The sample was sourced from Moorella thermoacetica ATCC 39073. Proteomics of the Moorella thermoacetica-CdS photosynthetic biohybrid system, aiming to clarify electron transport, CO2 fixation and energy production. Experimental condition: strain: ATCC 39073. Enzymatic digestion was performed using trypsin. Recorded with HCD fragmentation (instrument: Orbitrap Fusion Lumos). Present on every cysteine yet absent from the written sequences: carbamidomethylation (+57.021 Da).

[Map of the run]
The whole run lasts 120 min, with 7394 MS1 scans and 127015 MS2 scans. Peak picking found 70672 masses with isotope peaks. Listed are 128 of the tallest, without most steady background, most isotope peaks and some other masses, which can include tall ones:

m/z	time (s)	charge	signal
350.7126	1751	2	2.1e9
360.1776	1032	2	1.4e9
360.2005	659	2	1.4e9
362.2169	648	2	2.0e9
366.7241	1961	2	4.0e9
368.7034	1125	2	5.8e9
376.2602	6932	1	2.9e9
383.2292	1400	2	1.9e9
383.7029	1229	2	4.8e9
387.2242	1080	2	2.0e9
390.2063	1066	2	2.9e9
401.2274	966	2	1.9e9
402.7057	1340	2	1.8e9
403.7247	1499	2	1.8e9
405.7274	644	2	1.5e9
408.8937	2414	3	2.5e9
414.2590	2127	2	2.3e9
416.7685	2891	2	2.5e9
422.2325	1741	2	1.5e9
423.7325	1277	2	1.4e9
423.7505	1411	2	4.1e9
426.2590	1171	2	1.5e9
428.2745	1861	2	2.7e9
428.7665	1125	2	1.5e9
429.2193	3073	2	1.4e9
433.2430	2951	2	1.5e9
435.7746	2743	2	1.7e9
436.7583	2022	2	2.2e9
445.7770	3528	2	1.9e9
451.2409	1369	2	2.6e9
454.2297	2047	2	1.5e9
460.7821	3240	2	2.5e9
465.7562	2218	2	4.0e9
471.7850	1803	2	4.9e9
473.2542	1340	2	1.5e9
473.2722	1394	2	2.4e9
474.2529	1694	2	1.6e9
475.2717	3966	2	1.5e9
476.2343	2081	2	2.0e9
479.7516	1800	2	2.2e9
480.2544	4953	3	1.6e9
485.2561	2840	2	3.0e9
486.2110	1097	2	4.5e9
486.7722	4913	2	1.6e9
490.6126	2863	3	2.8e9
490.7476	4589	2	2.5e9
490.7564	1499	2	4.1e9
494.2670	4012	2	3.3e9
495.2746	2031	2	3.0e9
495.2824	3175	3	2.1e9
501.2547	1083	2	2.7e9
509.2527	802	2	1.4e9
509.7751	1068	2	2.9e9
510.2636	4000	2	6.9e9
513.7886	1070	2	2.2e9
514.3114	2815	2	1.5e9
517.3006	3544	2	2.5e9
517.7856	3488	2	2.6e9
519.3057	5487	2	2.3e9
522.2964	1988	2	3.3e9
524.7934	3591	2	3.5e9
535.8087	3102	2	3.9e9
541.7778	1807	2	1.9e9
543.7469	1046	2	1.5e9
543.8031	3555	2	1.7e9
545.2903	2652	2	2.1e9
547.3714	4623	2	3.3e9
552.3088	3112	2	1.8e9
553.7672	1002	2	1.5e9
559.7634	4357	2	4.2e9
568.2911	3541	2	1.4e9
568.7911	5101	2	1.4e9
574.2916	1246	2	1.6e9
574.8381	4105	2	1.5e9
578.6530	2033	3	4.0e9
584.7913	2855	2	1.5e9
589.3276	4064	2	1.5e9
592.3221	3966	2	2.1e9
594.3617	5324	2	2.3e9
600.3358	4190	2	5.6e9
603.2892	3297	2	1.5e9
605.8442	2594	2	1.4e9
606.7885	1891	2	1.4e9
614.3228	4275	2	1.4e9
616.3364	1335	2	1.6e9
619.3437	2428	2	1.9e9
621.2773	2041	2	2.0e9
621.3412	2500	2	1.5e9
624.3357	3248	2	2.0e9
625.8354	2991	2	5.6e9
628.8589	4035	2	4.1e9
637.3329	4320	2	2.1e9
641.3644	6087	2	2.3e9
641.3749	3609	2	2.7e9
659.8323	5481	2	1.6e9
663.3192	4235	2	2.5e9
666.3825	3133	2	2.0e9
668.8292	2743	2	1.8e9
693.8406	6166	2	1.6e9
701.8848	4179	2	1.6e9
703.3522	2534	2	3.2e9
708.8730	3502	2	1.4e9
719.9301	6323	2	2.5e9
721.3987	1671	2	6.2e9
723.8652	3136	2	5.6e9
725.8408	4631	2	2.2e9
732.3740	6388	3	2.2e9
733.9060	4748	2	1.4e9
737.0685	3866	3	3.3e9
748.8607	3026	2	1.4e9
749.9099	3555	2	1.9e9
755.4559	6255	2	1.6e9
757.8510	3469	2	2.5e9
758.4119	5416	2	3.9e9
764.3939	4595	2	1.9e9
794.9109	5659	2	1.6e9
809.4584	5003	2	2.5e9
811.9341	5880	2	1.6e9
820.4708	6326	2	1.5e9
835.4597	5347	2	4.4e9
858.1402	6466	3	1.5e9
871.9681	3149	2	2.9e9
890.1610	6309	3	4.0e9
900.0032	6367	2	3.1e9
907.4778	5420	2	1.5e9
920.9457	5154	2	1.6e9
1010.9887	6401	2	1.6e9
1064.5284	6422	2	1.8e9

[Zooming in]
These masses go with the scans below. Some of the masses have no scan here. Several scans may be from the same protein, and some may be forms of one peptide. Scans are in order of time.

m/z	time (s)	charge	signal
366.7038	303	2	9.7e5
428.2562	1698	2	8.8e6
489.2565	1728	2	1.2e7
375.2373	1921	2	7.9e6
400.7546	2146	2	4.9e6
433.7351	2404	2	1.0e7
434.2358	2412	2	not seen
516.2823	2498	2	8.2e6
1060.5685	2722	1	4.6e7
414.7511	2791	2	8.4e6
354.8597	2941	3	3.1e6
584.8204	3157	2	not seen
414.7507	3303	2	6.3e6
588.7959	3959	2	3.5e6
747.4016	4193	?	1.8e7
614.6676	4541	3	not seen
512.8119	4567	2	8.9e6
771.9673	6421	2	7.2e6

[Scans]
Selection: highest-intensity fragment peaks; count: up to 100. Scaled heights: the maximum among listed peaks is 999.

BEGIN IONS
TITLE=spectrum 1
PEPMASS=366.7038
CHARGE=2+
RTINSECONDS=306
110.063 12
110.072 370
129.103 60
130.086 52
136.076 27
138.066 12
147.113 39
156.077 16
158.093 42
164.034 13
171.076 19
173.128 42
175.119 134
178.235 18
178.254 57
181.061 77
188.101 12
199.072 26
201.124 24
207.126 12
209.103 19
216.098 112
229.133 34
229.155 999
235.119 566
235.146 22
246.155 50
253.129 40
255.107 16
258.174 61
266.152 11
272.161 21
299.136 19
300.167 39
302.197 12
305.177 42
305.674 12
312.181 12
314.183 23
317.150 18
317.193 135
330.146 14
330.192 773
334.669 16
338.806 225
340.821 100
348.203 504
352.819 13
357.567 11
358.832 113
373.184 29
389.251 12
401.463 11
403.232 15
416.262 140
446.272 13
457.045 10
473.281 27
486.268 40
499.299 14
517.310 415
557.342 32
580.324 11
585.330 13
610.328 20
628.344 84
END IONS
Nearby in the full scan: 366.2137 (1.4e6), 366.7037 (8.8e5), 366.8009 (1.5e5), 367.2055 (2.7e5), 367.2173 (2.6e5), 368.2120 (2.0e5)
Plausible peptides:
* SQTVAAR: 99%
Ion assignments:
- y1-NH3, 158.093
- y1, 175.119
- a2, 188.101
- b2-NH3, 199.072
- b2, 216.098
- y2-NH3, 229.133
- y2, 246.155
- internal TVA, 272.161
- b3-H2O, 299.136
- y3-NH3, 300.167
- y6-H2O++, 314.183
- b3, 317.150
- y3, 317.193
- y4, 416.262
- y5-H2O, 499.299
- y5, 517.310
- y6-NH3, 628.344

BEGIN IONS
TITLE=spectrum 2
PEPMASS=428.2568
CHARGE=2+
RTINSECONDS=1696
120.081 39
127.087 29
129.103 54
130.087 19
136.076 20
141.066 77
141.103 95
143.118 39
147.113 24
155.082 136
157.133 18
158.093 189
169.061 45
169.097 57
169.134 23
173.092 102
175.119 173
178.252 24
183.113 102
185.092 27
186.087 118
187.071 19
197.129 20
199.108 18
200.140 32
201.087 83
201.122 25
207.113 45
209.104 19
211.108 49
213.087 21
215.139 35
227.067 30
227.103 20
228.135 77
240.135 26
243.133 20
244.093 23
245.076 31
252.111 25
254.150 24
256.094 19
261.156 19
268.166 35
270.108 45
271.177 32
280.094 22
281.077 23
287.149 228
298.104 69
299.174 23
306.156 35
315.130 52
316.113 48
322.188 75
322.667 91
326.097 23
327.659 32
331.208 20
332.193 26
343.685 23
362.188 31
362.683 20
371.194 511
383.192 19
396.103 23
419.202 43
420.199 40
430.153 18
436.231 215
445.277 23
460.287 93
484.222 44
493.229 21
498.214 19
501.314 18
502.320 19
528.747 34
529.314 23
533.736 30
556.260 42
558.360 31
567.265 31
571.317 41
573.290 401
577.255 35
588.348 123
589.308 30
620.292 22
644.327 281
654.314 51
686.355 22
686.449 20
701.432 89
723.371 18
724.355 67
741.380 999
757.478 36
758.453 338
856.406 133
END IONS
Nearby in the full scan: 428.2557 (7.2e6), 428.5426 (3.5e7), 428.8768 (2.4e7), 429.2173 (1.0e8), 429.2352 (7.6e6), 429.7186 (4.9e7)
Plausible peptides:
* PGLQTALR: 98%
Ion assignments:
- a2, 127.087
- b2, 155.082
- y1-NH3, 158.093
- y1, 175.119
- b3, 268.166
- y2-NH3, 271.177
- y4, 460.287
- y5-NH3, 571.317
- y5, 588.348
- y6, 701.432
- y7, 758.453

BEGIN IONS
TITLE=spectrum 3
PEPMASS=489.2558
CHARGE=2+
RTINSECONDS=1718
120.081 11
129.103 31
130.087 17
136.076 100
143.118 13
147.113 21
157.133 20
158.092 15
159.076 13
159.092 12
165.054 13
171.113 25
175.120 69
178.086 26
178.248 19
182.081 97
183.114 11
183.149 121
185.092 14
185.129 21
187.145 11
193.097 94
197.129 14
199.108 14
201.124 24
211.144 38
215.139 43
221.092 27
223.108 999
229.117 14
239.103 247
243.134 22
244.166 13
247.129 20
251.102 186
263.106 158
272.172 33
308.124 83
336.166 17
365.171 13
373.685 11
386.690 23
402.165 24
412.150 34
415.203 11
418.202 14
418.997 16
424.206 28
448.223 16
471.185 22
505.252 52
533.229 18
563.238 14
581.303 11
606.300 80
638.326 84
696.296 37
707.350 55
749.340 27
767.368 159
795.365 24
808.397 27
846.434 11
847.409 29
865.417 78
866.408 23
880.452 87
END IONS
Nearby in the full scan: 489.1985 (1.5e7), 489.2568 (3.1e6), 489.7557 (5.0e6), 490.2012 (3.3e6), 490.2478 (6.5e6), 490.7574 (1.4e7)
Plausible peptides:
* PLEGYSGVR: 99%
Ion assignments:
- immonium Y, 136.076
- y1-NH3, 158.092
- y1, 175.120
- a2, 183.149
- b2, 211.144
- y5, 581.303
- y6, 638.326
- y7, 767.368
- y8, 880.452

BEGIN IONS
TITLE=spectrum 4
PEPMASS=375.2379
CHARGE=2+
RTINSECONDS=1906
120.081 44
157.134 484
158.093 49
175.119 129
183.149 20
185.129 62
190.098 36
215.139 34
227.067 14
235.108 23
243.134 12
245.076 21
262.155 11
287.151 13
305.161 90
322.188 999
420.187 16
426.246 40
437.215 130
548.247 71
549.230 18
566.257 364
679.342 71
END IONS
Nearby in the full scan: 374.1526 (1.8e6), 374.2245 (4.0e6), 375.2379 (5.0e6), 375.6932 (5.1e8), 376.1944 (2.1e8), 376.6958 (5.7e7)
Plausible peptides:
* LPLPGPR: 90%
Ion assignments:
- y1-NH3, 158.093
- y1, 175.119
- a2, 183.149
- y4, 426.246

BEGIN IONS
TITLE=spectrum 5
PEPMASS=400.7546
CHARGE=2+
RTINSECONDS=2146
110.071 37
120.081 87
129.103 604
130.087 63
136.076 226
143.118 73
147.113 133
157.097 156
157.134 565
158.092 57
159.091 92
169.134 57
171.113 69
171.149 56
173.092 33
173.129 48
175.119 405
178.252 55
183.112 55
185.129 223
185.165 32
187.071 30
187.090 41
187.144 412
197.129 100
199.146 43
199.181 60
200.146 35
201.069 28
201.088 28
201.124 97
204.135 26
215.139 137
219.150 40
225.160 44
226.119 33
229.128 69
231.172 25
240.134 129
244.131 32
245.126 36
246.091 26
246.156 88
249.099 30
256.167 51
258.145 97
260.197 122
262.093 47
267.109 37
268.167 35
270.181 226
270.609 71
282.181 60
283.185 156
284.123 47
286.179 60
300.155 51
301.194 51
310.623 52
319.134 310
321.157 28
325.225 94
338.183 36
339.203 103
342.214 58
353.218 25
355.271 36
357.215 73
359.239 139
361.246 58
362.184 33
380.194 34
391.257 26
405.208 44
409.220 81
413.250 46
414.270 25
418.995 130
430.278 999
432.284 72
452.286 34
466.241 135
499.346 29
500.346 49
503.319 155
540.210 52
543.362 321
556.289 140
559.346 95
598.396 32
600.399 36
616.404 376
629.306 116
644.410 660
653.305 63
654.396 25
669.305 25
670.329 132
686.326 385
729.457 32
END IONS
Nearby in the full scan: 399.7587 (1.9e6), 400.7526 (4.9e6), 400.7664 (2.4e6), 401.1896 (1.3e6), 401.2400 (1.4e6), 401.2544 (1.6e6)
Plausible peptides:
* GVTIALAR: 95%
Ion assignments:
- a2, 129.103
- b2, 157.097
- y1-NH3, 158.092
- y1, 175.119
- y2-NH3, 229.128
- b3-H2O, 240.134
- y2, 246.156
- internal ALA, 256.167
- b3, 258.145
- internal TIA-H2O, 268.167
- internal TIA, 286.179
- y3-NH3, 342.214
- b4-H2O, 353.218
- y3, 359.239
- y4-NH3, 413.250
- y4, 430.278
- y5, 543.362
- y6, 644.410
Looks chimeric with: AILAATLK, 2+, precursor 400.77. Ions: y1 147.113, b2 185.129, y2 260.197, y3 361.246, y4 432.284, y5 503.319, y6 616.404

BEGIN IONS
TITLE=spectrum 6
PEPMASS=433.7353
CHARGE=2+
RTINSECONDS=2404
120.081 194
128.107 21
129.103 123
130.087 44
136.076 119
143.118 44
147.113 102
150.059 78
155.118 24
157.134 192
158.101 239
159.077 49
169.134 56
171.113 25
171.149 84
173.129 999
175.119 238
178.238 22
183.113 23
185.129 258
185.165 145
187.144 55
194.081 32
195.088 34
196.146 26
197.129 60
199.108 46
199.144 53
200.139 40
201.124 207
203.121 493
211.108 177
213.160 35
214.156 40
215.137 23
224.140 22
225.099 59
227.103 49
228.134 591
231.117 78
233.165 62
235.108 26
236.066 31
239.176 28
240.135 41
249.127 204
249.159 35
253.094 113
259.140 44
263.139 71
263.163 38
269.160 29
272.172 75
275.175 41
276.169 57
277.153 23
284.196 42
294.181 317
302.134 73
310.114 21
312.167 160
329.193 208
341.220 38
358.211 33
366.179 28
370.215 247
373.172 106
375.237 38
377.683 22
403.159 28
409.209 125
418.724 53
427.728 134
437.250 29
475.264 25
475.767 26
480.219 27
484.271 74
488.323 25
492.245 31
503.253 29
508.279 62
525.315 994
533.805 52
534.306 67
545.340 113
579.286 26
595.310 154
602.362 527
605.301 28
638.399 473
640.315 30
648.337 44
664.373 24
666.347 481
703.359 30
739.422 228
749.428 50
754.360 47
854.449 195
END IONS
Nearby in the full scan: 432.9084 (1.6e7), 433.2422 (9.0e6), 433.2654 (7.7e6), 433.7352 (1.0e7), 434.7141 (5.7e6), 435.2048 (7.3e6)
Plausible peptides:
* SLASVDFK: 99%
Ion assignments:
- immonium F, 120.081
- y1-H2O, 129.103
- y1-NH3, 130.087
- y1, 147.113
- a2, 173.129
- b2-H2O, 183.113
- b2, 201.124
- y2-NH3, 277.153
- y2, 294.181
- internal SVD, 302.134
- internal ASVD, 373.172
- y3, 409.209
- y4, 508.279
- y5, 595.310
- y6-H2O, 648.337
- y6, 666.347
Looks chimeric with: MVVIDHGGLVTR, 3+, precursor 432.91. Ions: y1 175.119, b2 231.117, y2 276.169, y3 375.237, y4 488.323, y5 545.340, y6 602.362, y7 739.422, y8 854.449

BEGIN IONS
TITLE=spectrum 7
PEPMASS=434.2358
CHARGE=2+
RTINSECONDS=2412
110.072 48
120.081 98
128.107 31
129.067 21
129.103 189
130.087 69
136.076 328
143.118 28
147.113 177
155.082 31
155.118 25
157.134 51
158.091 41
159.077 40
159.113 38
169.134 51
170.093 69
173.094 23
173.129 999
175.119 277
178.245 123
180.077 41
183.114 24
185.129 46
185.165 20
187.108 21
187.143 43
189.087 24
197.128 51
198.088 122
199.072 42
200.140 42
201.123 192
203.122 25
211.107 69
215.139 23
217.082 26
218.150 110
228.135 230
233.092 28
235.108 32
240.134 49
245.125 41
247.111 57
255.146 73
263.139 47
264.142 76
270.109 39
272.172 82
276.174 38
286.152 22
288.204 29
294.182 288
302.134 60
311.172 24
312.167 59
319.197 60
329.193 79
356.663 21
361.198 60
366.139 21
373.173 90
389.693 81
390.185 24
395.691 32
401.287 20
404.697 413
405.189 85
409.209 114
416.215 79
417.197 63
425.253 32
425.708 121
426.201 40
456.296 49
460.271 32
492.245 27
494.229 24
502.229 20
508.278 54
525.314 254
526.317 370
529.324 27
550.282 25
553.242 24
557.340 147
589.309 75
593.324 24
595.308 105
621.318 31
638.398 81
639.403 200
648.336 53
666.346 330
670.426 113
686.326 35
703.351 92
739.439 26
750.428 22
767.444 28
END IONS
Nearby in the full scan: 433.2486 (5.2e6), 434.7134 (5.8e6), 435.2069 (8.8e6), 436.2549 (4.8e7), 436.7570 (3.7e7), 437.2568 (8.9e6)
Plausible peptides:
* SLASVDFK selected as M+1: 99%
Ion assignments:
- immonium F, 120.081
- y1-H2O, 129.103
- y1-NH3, 130.087
- y1, 147.113
- a2, 173.129
- b2-H2O, 183.114
- b2, 201.123
- y2, 294.182
- internal SVD, 302.134
- internal ASVD, 373.173
- y3, 409.209
- y4, 508.278
- y5, 595.308
- y6-H2O, 648.336
- y6, 666.346

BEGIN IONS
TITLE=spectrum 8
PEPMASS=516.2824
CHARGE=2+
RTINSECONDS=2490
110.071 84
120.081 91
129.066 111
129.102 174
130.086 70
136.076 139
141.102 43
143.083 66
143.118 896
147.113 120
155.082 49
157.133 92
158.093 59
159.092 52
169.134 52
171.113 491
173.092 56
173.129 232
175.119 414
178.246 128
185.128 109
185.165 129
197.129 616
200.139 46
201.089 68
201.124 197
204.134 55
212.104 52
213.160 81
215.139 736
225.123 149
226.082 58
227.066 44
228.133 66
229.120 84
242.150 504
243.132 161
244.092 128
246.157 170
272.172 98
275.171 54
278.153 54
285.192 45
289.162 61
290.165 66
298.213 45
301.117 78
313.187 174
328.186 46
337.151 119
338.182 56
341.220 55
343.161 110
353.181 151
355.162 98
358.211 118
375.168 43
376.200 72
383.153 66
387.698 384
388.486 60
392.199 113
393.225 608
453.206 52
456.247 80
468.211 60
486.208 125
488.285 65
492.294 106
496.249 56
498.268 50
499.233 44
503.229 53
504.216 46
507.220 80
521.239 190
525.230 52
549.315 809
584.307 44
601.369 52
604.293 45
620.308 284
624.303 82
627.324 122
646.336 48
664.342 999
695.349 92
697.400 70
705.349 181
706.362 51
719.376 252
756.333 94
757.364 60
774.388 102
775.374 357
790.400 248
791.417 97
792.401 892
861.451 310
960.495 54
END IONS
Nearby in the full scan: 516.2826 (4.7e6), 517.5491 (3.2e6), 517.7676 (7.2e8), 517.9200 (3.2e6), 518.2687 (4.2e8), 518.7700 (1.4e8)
Plausible peptides:
* VAGLDLSGGSR: 30%
* anything else: 70%
Ion assignments:
- a2, 143.118
- y1-NH3, 158.093
- b2, 171.113
- y1, 175.119
- a3, 200.139
- b3, 228.133
- b4, 341.220
- y4, 376.200
- b5, 456.247
- y9, 861.451

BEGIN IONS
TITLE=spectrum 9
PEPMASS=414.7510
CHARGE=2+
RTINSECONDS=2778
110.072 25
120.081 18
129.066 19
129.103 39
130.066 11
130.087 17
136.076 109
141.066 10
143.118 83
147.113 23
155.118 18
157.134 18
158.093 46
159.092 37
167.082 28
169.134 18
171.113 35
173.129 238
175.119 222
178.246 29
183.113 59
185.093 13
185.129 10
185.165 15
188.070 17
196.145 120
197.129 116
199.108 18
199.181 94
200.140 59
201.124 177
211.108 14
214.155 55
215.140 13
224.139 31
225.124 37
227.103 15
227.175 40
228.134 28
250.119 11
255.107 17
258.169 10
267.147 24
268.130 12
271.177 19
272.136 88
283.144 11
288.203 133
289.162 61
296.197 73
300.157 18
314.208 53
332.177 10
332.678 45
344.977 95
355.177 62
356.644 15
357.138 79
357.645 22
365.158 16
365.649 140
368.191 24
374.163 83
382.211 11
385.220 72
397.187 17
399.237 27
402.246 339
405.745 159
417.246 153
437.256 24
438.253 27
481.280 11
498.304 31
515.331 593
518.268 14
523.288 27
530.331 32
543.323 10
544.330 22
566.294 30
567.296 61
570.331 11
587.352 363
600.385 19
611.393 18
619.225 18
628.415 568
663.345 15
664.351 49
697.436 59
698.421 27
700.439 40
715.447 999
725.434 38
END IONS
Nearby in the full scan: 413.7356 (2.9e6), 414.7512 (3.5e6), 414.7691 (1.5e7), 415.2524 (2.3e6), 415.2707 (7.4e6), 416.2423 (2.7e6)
Plausible peptides:
* QLGLELR: 99%
Ion assignments:
- y1-NH3, 158.093
- y1, 175.119
- a2, 214.155
- b2-H2O, 224.139
- b2-NH3, 225.124
- a3, 271.177
- y2, 288.203
- y3-H2O, 399.237
- p-H2O++, 405.745
- y3, 417.246
- b5-H2O, 523.288
- y4, 530.331
- y5-NH3, 570.331
- y5, 587.352
- y6, 700.439

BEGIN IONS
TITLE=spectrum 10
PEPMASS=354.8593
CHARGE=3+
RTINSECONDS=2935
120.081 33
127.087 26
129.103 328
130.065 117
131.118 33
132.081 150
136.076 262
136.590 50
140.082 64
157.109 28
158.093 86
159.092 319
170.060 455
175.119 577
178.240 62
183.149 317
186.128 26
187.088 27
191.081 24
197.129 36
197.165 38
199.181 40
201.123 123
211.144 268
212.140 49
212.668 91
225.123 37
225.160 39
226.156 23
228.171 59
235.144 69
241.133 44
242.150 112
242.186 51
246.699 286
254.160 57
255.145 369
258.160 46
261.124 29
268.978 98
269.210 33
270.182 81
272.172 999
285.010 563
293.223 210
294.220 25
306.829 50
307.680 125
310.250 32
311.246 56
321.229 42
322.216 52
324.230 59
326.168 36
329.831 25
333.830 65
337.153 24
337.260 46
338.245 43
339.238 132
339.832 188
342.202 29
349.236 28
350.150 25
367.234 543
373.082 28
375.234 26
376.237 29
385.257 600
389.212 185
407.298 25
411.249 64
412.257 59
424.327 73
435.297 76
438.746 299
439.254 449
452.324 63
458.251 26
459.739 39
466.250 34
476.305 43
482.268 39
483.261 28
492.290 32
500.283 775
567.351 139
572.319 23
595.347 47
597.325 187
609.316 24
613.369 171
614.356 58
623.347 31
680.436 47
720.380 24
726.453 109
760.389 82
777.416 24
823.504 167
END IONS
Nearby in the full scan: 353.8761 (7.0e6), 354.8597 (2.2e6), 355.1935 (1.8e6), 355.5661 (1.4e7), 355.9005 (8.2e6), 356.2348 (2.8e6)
Plausible peptides:
* WVYWRPR: 99%
Ion assignments:
- immonium Y, 136.076
- y2++, 136.590
- y1-H2O, 157.109
- y1-NH3, 158.093
- immonium W, 159.092
- y1, 175.119
- y2-H2O, 254.160
- y2-NH3, 255.145
- a2, 258.160
- y2, 272.172
- y4++, 307.680
- y5++, 389.212
- y3-NH3, 411.249
- y6++, 438.746
- y4-NH3, 597.325
- y4, 614.356
- y5-NH3, 760.389
- y5, 777.416

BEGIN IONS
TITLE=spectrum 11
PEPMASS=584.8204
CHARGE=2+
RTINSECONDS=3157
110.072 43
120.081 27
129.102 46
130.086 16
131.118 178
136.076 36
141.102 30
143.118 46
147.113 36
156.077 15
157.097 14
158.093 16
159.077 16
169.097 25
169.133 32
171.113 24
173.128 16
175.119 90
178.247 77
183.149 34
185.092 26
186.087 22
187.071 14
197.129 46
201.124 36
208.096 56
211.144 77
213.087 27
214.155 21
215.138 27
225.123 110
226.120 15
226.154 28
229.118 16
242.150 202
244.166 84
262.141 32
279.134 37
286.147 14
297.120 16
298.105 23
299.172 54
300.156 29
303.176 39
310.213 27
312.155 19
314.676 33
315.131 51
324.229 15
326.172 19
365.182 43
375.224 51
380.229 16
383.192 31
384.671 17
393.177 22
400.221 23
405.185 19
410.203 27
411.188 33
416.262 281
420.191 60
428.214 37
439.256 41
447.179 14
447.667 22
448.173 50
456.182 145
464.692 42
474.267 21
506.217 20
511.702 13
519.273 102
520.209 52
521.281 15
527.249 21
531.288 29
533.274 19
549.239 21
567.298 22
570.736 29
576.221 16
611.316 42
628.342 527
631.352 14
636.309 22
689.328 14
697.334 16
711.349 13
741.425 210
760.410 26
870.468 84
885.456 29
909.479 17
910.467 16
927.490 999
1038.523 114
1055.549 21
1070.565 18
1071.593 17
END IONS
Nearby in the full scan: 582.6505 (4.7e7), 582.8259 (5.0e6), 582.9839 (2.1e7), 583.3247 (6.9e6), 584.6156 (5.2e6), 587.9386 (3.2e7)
Plausible peptides:
* LQGELPDLGAR: 99%
Ion assignments:
- internal LG-CO, 143.118
- y1-NH3, 158.093
- internal GE-CO, 159.077
- internal LG, 171.113
- y1, 175.119
- internal LP-CO, 183.149
- internal PD-CO, 185.092
- internal QG, 186.087
- internal GE, 187.071
- internal DL-CO, 201.124
- internal LP, 211.144
- internal PD, 213.087
- a2, 214.155
- b2-NH3, 225.123
- internal DL, 229.118
- b2, 242.150
- internal QGE-H2O, 297.120
- b3, 299.172
- internal GEL, 300.156
- y3, 303.176
- y6++, 314.676
- internal QGE, 315.131
- internal LPD, 326.172
- internal PDLG, 383.192
- a4, 400.221
- b4-H2O, 410.203
- b4-NH3, 411.188
- y4, 416.262
- b4, 428.214
- internal LPDL, 439.256
- y10-H2O++, 519.273
- y5, 531.288
- y6-NH3, 611.316
- y6, 628.342
- y7, 741.425
- y8, 870.468
- y9-H2O, 909.479
- y9-NH3, 910.467
- y9, 927.490
- y10-NH3, 1038.523
- y10, 1055.549

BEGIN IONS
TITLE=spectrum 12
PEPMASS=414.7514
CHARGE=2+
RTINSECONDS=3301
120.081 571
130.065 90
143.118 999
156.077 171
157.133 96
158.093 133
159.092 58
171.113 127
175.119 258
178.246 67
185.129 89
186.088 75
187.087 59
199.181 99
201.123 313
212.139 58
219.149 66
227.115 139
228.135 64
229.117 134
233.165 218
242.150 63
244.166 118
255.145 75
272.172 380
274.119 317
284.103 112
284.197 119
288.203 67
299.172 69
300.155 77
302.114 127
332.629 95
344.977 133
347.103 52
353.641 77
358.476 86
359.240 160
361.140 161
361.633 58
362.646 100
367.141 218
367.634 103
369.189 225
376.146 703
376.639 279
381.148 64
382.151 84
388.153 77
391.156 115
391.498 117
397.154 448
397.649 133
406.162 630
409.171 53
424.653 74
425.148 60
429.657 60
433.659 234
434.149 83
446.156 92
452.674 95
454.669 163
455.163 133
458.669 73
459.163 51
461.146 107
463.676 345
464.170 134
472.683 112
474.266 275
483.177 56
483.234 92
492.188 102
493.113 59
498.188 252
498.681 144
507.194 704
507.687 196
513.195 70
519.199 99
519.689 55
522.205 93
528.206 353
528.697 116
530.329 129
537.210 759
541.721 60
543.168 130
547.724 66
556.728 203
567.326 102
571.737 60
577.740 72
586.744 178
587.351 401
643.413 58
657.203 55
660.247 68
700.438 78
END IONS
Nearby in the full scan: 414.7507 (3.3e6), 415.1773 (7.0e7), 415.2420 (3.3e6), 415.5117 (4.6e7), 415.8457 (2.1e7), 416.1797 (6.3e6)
Plausible peptides:
* GAILDALR: 85%
* anything else: 15%
Ion assignments:
- y1-NH3, 158.093
- y1, 175.119
- b3, 242.150
- y2, 288.203
- y3, 359.240
- y4, 474.266
- y5, 587.351
- y6, 700.438

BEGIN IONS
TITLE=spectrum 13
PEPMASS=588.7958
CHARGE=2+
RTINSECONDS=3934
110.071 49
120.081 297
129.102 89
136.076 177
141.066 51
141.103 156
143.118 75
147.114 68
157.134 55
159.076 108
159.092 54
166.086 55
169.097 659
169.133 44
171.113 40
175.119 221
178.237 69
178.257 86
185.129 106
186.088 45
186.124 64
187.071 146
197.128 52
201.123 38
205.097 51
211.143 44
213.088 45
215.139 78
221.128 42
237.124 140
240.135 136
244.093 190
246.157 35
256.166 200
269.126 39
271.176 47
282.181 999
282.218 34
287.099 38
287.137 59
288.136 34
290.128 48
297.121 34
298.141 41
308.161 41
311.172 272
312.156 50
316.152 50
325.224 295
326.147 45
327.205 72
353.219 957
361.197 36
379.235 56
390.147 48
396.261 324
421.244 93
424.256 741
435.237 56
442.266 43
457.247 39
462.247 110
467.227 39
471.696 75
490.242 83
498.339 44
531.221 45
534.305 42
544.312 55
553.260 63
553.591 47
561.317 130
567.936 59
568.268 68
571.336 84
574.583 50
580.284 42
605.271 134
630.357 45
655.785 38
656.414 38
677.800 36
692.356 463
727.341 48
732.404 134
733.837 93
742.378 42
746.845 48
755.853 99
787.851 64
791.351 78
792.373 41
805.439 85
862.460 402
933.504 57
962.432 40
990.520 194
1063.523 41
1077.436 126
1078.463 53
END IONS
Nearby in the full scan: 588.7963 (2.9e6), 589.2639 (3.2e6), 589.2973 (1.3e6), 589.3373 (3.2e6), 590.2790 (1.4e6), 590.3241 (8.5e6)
Plausible peptides:
* GEGAGIMVTWR: 99%
Ion assignments:
- a2, 159.076
- immonium W, 159.092
- y1, 175.119
- b2, 187.071
- b3, 244.093
- b4-H2O, 297.121
- y2, 361.197
- y3, 462.247
- b6-H2O, 467.227
- y4, 561.317
- p-NH3++, 580.284
- y5, 692.356
- y6, 805.439
- y7, 862.460
- y8, 933.504
- y9, 990.520

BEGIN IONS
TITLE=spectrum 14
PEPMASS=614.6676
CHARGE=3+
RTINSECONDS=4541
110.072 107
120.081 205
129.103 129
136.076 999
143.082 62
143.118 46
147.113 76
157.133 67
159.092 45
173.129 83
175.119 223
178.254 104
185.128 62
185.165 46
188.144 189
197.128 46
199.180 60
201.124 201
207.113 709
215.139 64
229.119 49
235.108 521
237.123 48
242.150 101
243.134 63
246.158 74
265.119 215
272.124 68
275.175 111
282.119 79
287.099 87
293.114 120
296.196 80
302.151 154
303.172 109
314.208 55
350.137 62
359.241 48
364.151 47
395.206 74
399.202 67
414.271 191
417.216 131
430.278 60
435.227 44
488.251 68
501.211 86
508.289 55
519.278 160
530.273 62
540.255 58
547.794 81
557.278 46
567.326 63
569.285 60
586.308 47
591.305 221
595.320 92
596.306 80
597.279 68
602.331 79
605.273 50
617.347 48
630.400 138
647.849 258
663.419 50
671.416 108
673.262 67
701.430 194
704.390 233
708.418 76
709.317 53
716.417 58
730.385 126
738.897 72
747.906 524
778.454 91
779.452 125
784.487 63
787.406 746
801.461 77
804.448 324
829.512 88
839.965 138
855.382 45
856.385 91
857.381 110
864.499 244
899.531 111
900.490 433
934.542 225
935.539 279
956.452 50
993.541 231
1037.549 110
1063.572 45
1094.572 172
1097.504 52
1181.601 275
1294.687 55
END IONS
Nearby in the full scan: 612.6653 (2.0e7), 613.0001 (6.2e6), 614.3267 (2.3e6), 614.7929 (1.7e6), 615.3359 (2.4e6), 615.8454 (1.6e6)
Plausible peptides:
* YAISLLSGHLGGANELAR: 99%
Ion assignments:
- immonium H, 110.072
- immonium Y, 136.076
- internal AI-CO, 157.133
- internal IS-CO, 173.129
- y1, 175.119
- internal AI, 185.128
- internal IS, 201.124
- a2, 207.113
- internal EL-CO, 215.139
- b2, 235.108
- internal EL, 243.134
- y2, 246.158
- internal SGH, 282.119
- internal ISL-H2O, 296.196
- internal ISL, 314.208
- y3, 359.241
- internal LSGH, 395.206
- b4-H2O, 417.216
- b4, 435.227
- y10++, 519.278
- y11++, 547.794
- y12++, 591.305
- y5, 602.331
- y13++, 647.849
- y14++, 704.390
- y7, 730.385
- y15-H2O++, 738.897
- y15++, 747.906
- y8, 787.406
- y16++, 804.448
- y17++, 839.965
- y9, 900.490
- y10, 1037.549
- y11, 1094.572
- y12, 1181.601
- y13, 1294.687
Looks chimeric with: AYEYASLLAAR, 2+, precursor 614.33. Ions: b3 364.151, y4 430.278, y7 701.430, y8 864.499, y9 993.541

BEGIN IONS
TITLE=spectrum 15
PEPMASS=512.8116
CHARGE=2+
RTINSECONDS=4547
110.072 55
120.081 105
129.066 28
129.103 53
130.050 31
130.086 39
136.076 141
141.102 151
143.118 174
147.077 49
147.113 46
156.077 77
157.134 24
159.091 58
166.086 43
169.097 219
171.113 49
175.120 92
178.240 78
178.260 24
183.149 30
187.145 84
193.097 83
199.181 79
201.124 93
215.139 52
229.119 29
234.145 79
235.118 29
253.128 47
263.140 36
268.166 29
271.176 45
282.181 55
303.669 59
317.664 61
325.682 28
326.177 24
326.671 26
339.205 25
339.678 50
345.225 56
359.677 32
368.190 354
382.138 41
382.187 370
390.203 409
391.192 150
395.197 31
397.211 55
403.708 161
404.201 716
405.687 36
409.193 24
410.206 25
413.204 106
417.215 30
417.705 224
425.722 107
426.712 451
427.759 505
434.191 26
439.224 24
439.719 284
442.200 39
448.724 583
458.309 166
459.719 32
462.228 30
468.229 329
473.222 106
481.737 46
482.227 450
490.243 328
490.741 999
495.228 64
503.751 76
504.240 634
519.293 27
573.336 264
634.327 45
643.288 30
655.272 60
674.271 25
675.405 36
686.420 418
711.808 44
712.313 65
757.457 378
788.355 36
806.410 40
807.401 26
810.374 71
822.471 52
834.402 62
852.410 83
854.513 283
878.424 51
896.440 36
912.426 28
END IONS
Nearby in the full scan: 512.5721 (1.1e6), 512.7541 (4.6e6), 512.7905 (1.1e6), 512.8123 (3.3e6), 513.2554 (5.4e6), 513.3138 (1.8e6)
Plausible peptides:
* GLPALDLVAR: 99%
Ion assignments:
- a2, 143.118
- b2, 171.113
- y1, 175.120
- b3, 268.166
- b4, 339.205
- y3, 345.225
- y8++, 427.759
- y4, 458.309
- y5, 573.336
- y6, 686.420
- y7, 757.457
- y8, 854.513

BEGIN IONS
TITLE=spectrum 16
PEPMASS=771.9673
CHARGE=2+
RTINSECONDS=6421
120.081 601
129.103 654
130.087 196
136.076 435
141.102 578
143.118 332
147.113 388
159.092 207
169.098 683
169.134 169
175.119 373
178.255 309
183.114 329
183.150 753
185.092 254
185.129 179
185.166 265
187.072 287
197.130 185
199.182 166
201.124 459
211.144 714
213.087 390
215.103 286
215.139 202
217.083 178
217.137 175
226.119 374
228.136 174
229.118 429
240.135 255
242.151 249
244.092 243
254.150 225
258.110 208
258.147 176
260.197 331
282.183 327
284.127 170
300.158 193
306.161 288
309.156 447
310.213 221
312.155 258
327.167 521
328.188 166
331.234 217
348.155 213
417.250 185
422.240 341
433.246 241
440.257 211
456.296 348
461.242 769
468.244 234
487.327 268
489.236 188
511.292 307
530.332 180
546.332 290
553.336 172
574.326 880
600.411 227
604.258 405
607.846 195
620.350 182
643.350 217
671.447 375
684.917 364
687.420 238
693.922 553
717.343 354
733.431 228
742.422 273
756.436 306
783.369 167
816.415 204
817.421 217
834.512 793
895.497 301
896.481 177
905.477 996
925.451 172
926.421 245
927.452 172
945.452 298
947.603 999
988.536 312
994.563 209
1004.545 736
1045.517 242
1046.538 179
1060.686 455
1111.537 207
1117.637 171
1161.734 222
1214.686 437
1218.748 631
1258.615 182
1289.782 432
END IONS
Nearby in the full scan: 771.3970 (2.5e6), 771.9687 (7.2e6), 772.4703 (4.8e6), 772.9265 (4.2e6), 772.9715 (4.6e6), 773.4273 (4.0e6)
Plausible peptides:
* GVPAGTILYALGVALK: 99%
Ion assignments:
- a2, 129.103
- y1-NH3, 130.087
- immonium Y, 136.076
- y1, 147.113
- internal PAG, 226.119
- internal GVA, 228.136
- internal ALG, 242.151
- b3, 254.150
- y2, 260.197
- internal PAGT, 327.167
- y3, 331.234
- y5, 487.327
- internal PAGTIL, 553.336
- y6, 600.411
- y7, 671.447
- y14-H2O++, 684.917
- y14++, 693.922
- y8, 834.512
- y9, 947.603
- y10, 1060.686
- y11, 1161.734
- y12, 1218.748
- y13, 1289.782

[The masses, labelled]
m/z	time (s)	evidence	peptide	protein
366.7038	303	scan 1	SQTVAAR	Cobalamin (Vitamin B12) biosynthesis CbiG protein (Q2RJI2)
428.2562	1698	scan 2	PGLQTALR	Cobalamin (Vitamin B12) biosynthesis CbiG protein (Q2RJI2)
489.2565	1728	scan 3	PLEGYSGVR	Cobalamin (Vitamin B12) biosynthesis CbiG protein (Q2RJI2)
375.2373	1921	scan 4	LPLPGPR	Cobalamin (Vitamin B12) biosynthesis CbiG protein (Q2RJI2)
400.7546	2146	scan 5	GVTIALAR	Cobalamin (Vitamin B12) biosynthesis CbiG protein (Q2RJI2)
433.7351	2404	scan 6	SLASVDFK	Cobalamin (Vitamin B12) biosynthesis CbiG protein (Q2RJI2)
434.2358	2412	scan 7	SLASVDFK selected as M+1	Cobalamin (Vitamin B12) biosynthesis CbiG protein (Q2RJI2)
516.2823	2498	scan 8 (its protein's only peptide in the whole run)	VAGLDLSGGSR (only a guess)	Uncharacterized protein (Q2RHI5), if the peptide is right (rests on one peptide)
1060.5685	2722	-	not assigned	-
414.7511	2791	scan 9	QLGLELR	Cobalamin (Vitamin B12) biosynthesis CbiG protein (Q2RJI2)
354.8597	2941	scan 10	WVYWRPR	Cobalamin (Vitamin B12) biosynthesis CbiG protein (Q2RJI2)
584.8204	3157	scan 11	LQGELPDLGAR	Cobalamin (Vitamin B12) biosynthesis CbiG protein (Q2RJI2)
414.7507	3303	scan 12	GAILDALR	-
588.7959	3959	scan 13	GEGAGIMVTWR	Cobalamin (Vitamin B12) biosynthesis CbiG protein (Q2RJI2)
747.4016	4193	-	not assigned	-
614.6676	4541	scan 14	YAISLLSGHLGGANELAR	Cobalamin (Vitamin B12) biosynthesis CbiG protein (Q2RJI2)
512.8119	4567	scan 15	GLPALDLVAR	Cobalamin (Vitamin B12) biosynthesis CbiG protein (Q2RJI2)
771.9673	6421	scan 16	GVPAGTILYALGVALK	Cobalamin (Vitamin B12) biosynthesis CbiG protein (Q2RJI2)

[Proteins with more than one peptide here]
- Scans 1, 2, 3, 4, 5, 6, 7, 9, 10, 11, 13, 14, 15 and 16: 13 peptides of Cobalamin (Vitamin B12) biosynthesis CbiG protein (Moth_1093, Q2RJI2). These scans cover residues 15-22, 108-125, 145-154, 191-221, 223-236, 247-262, 273-280, 292-298, 318-324 and 353-360 of its 365 residues.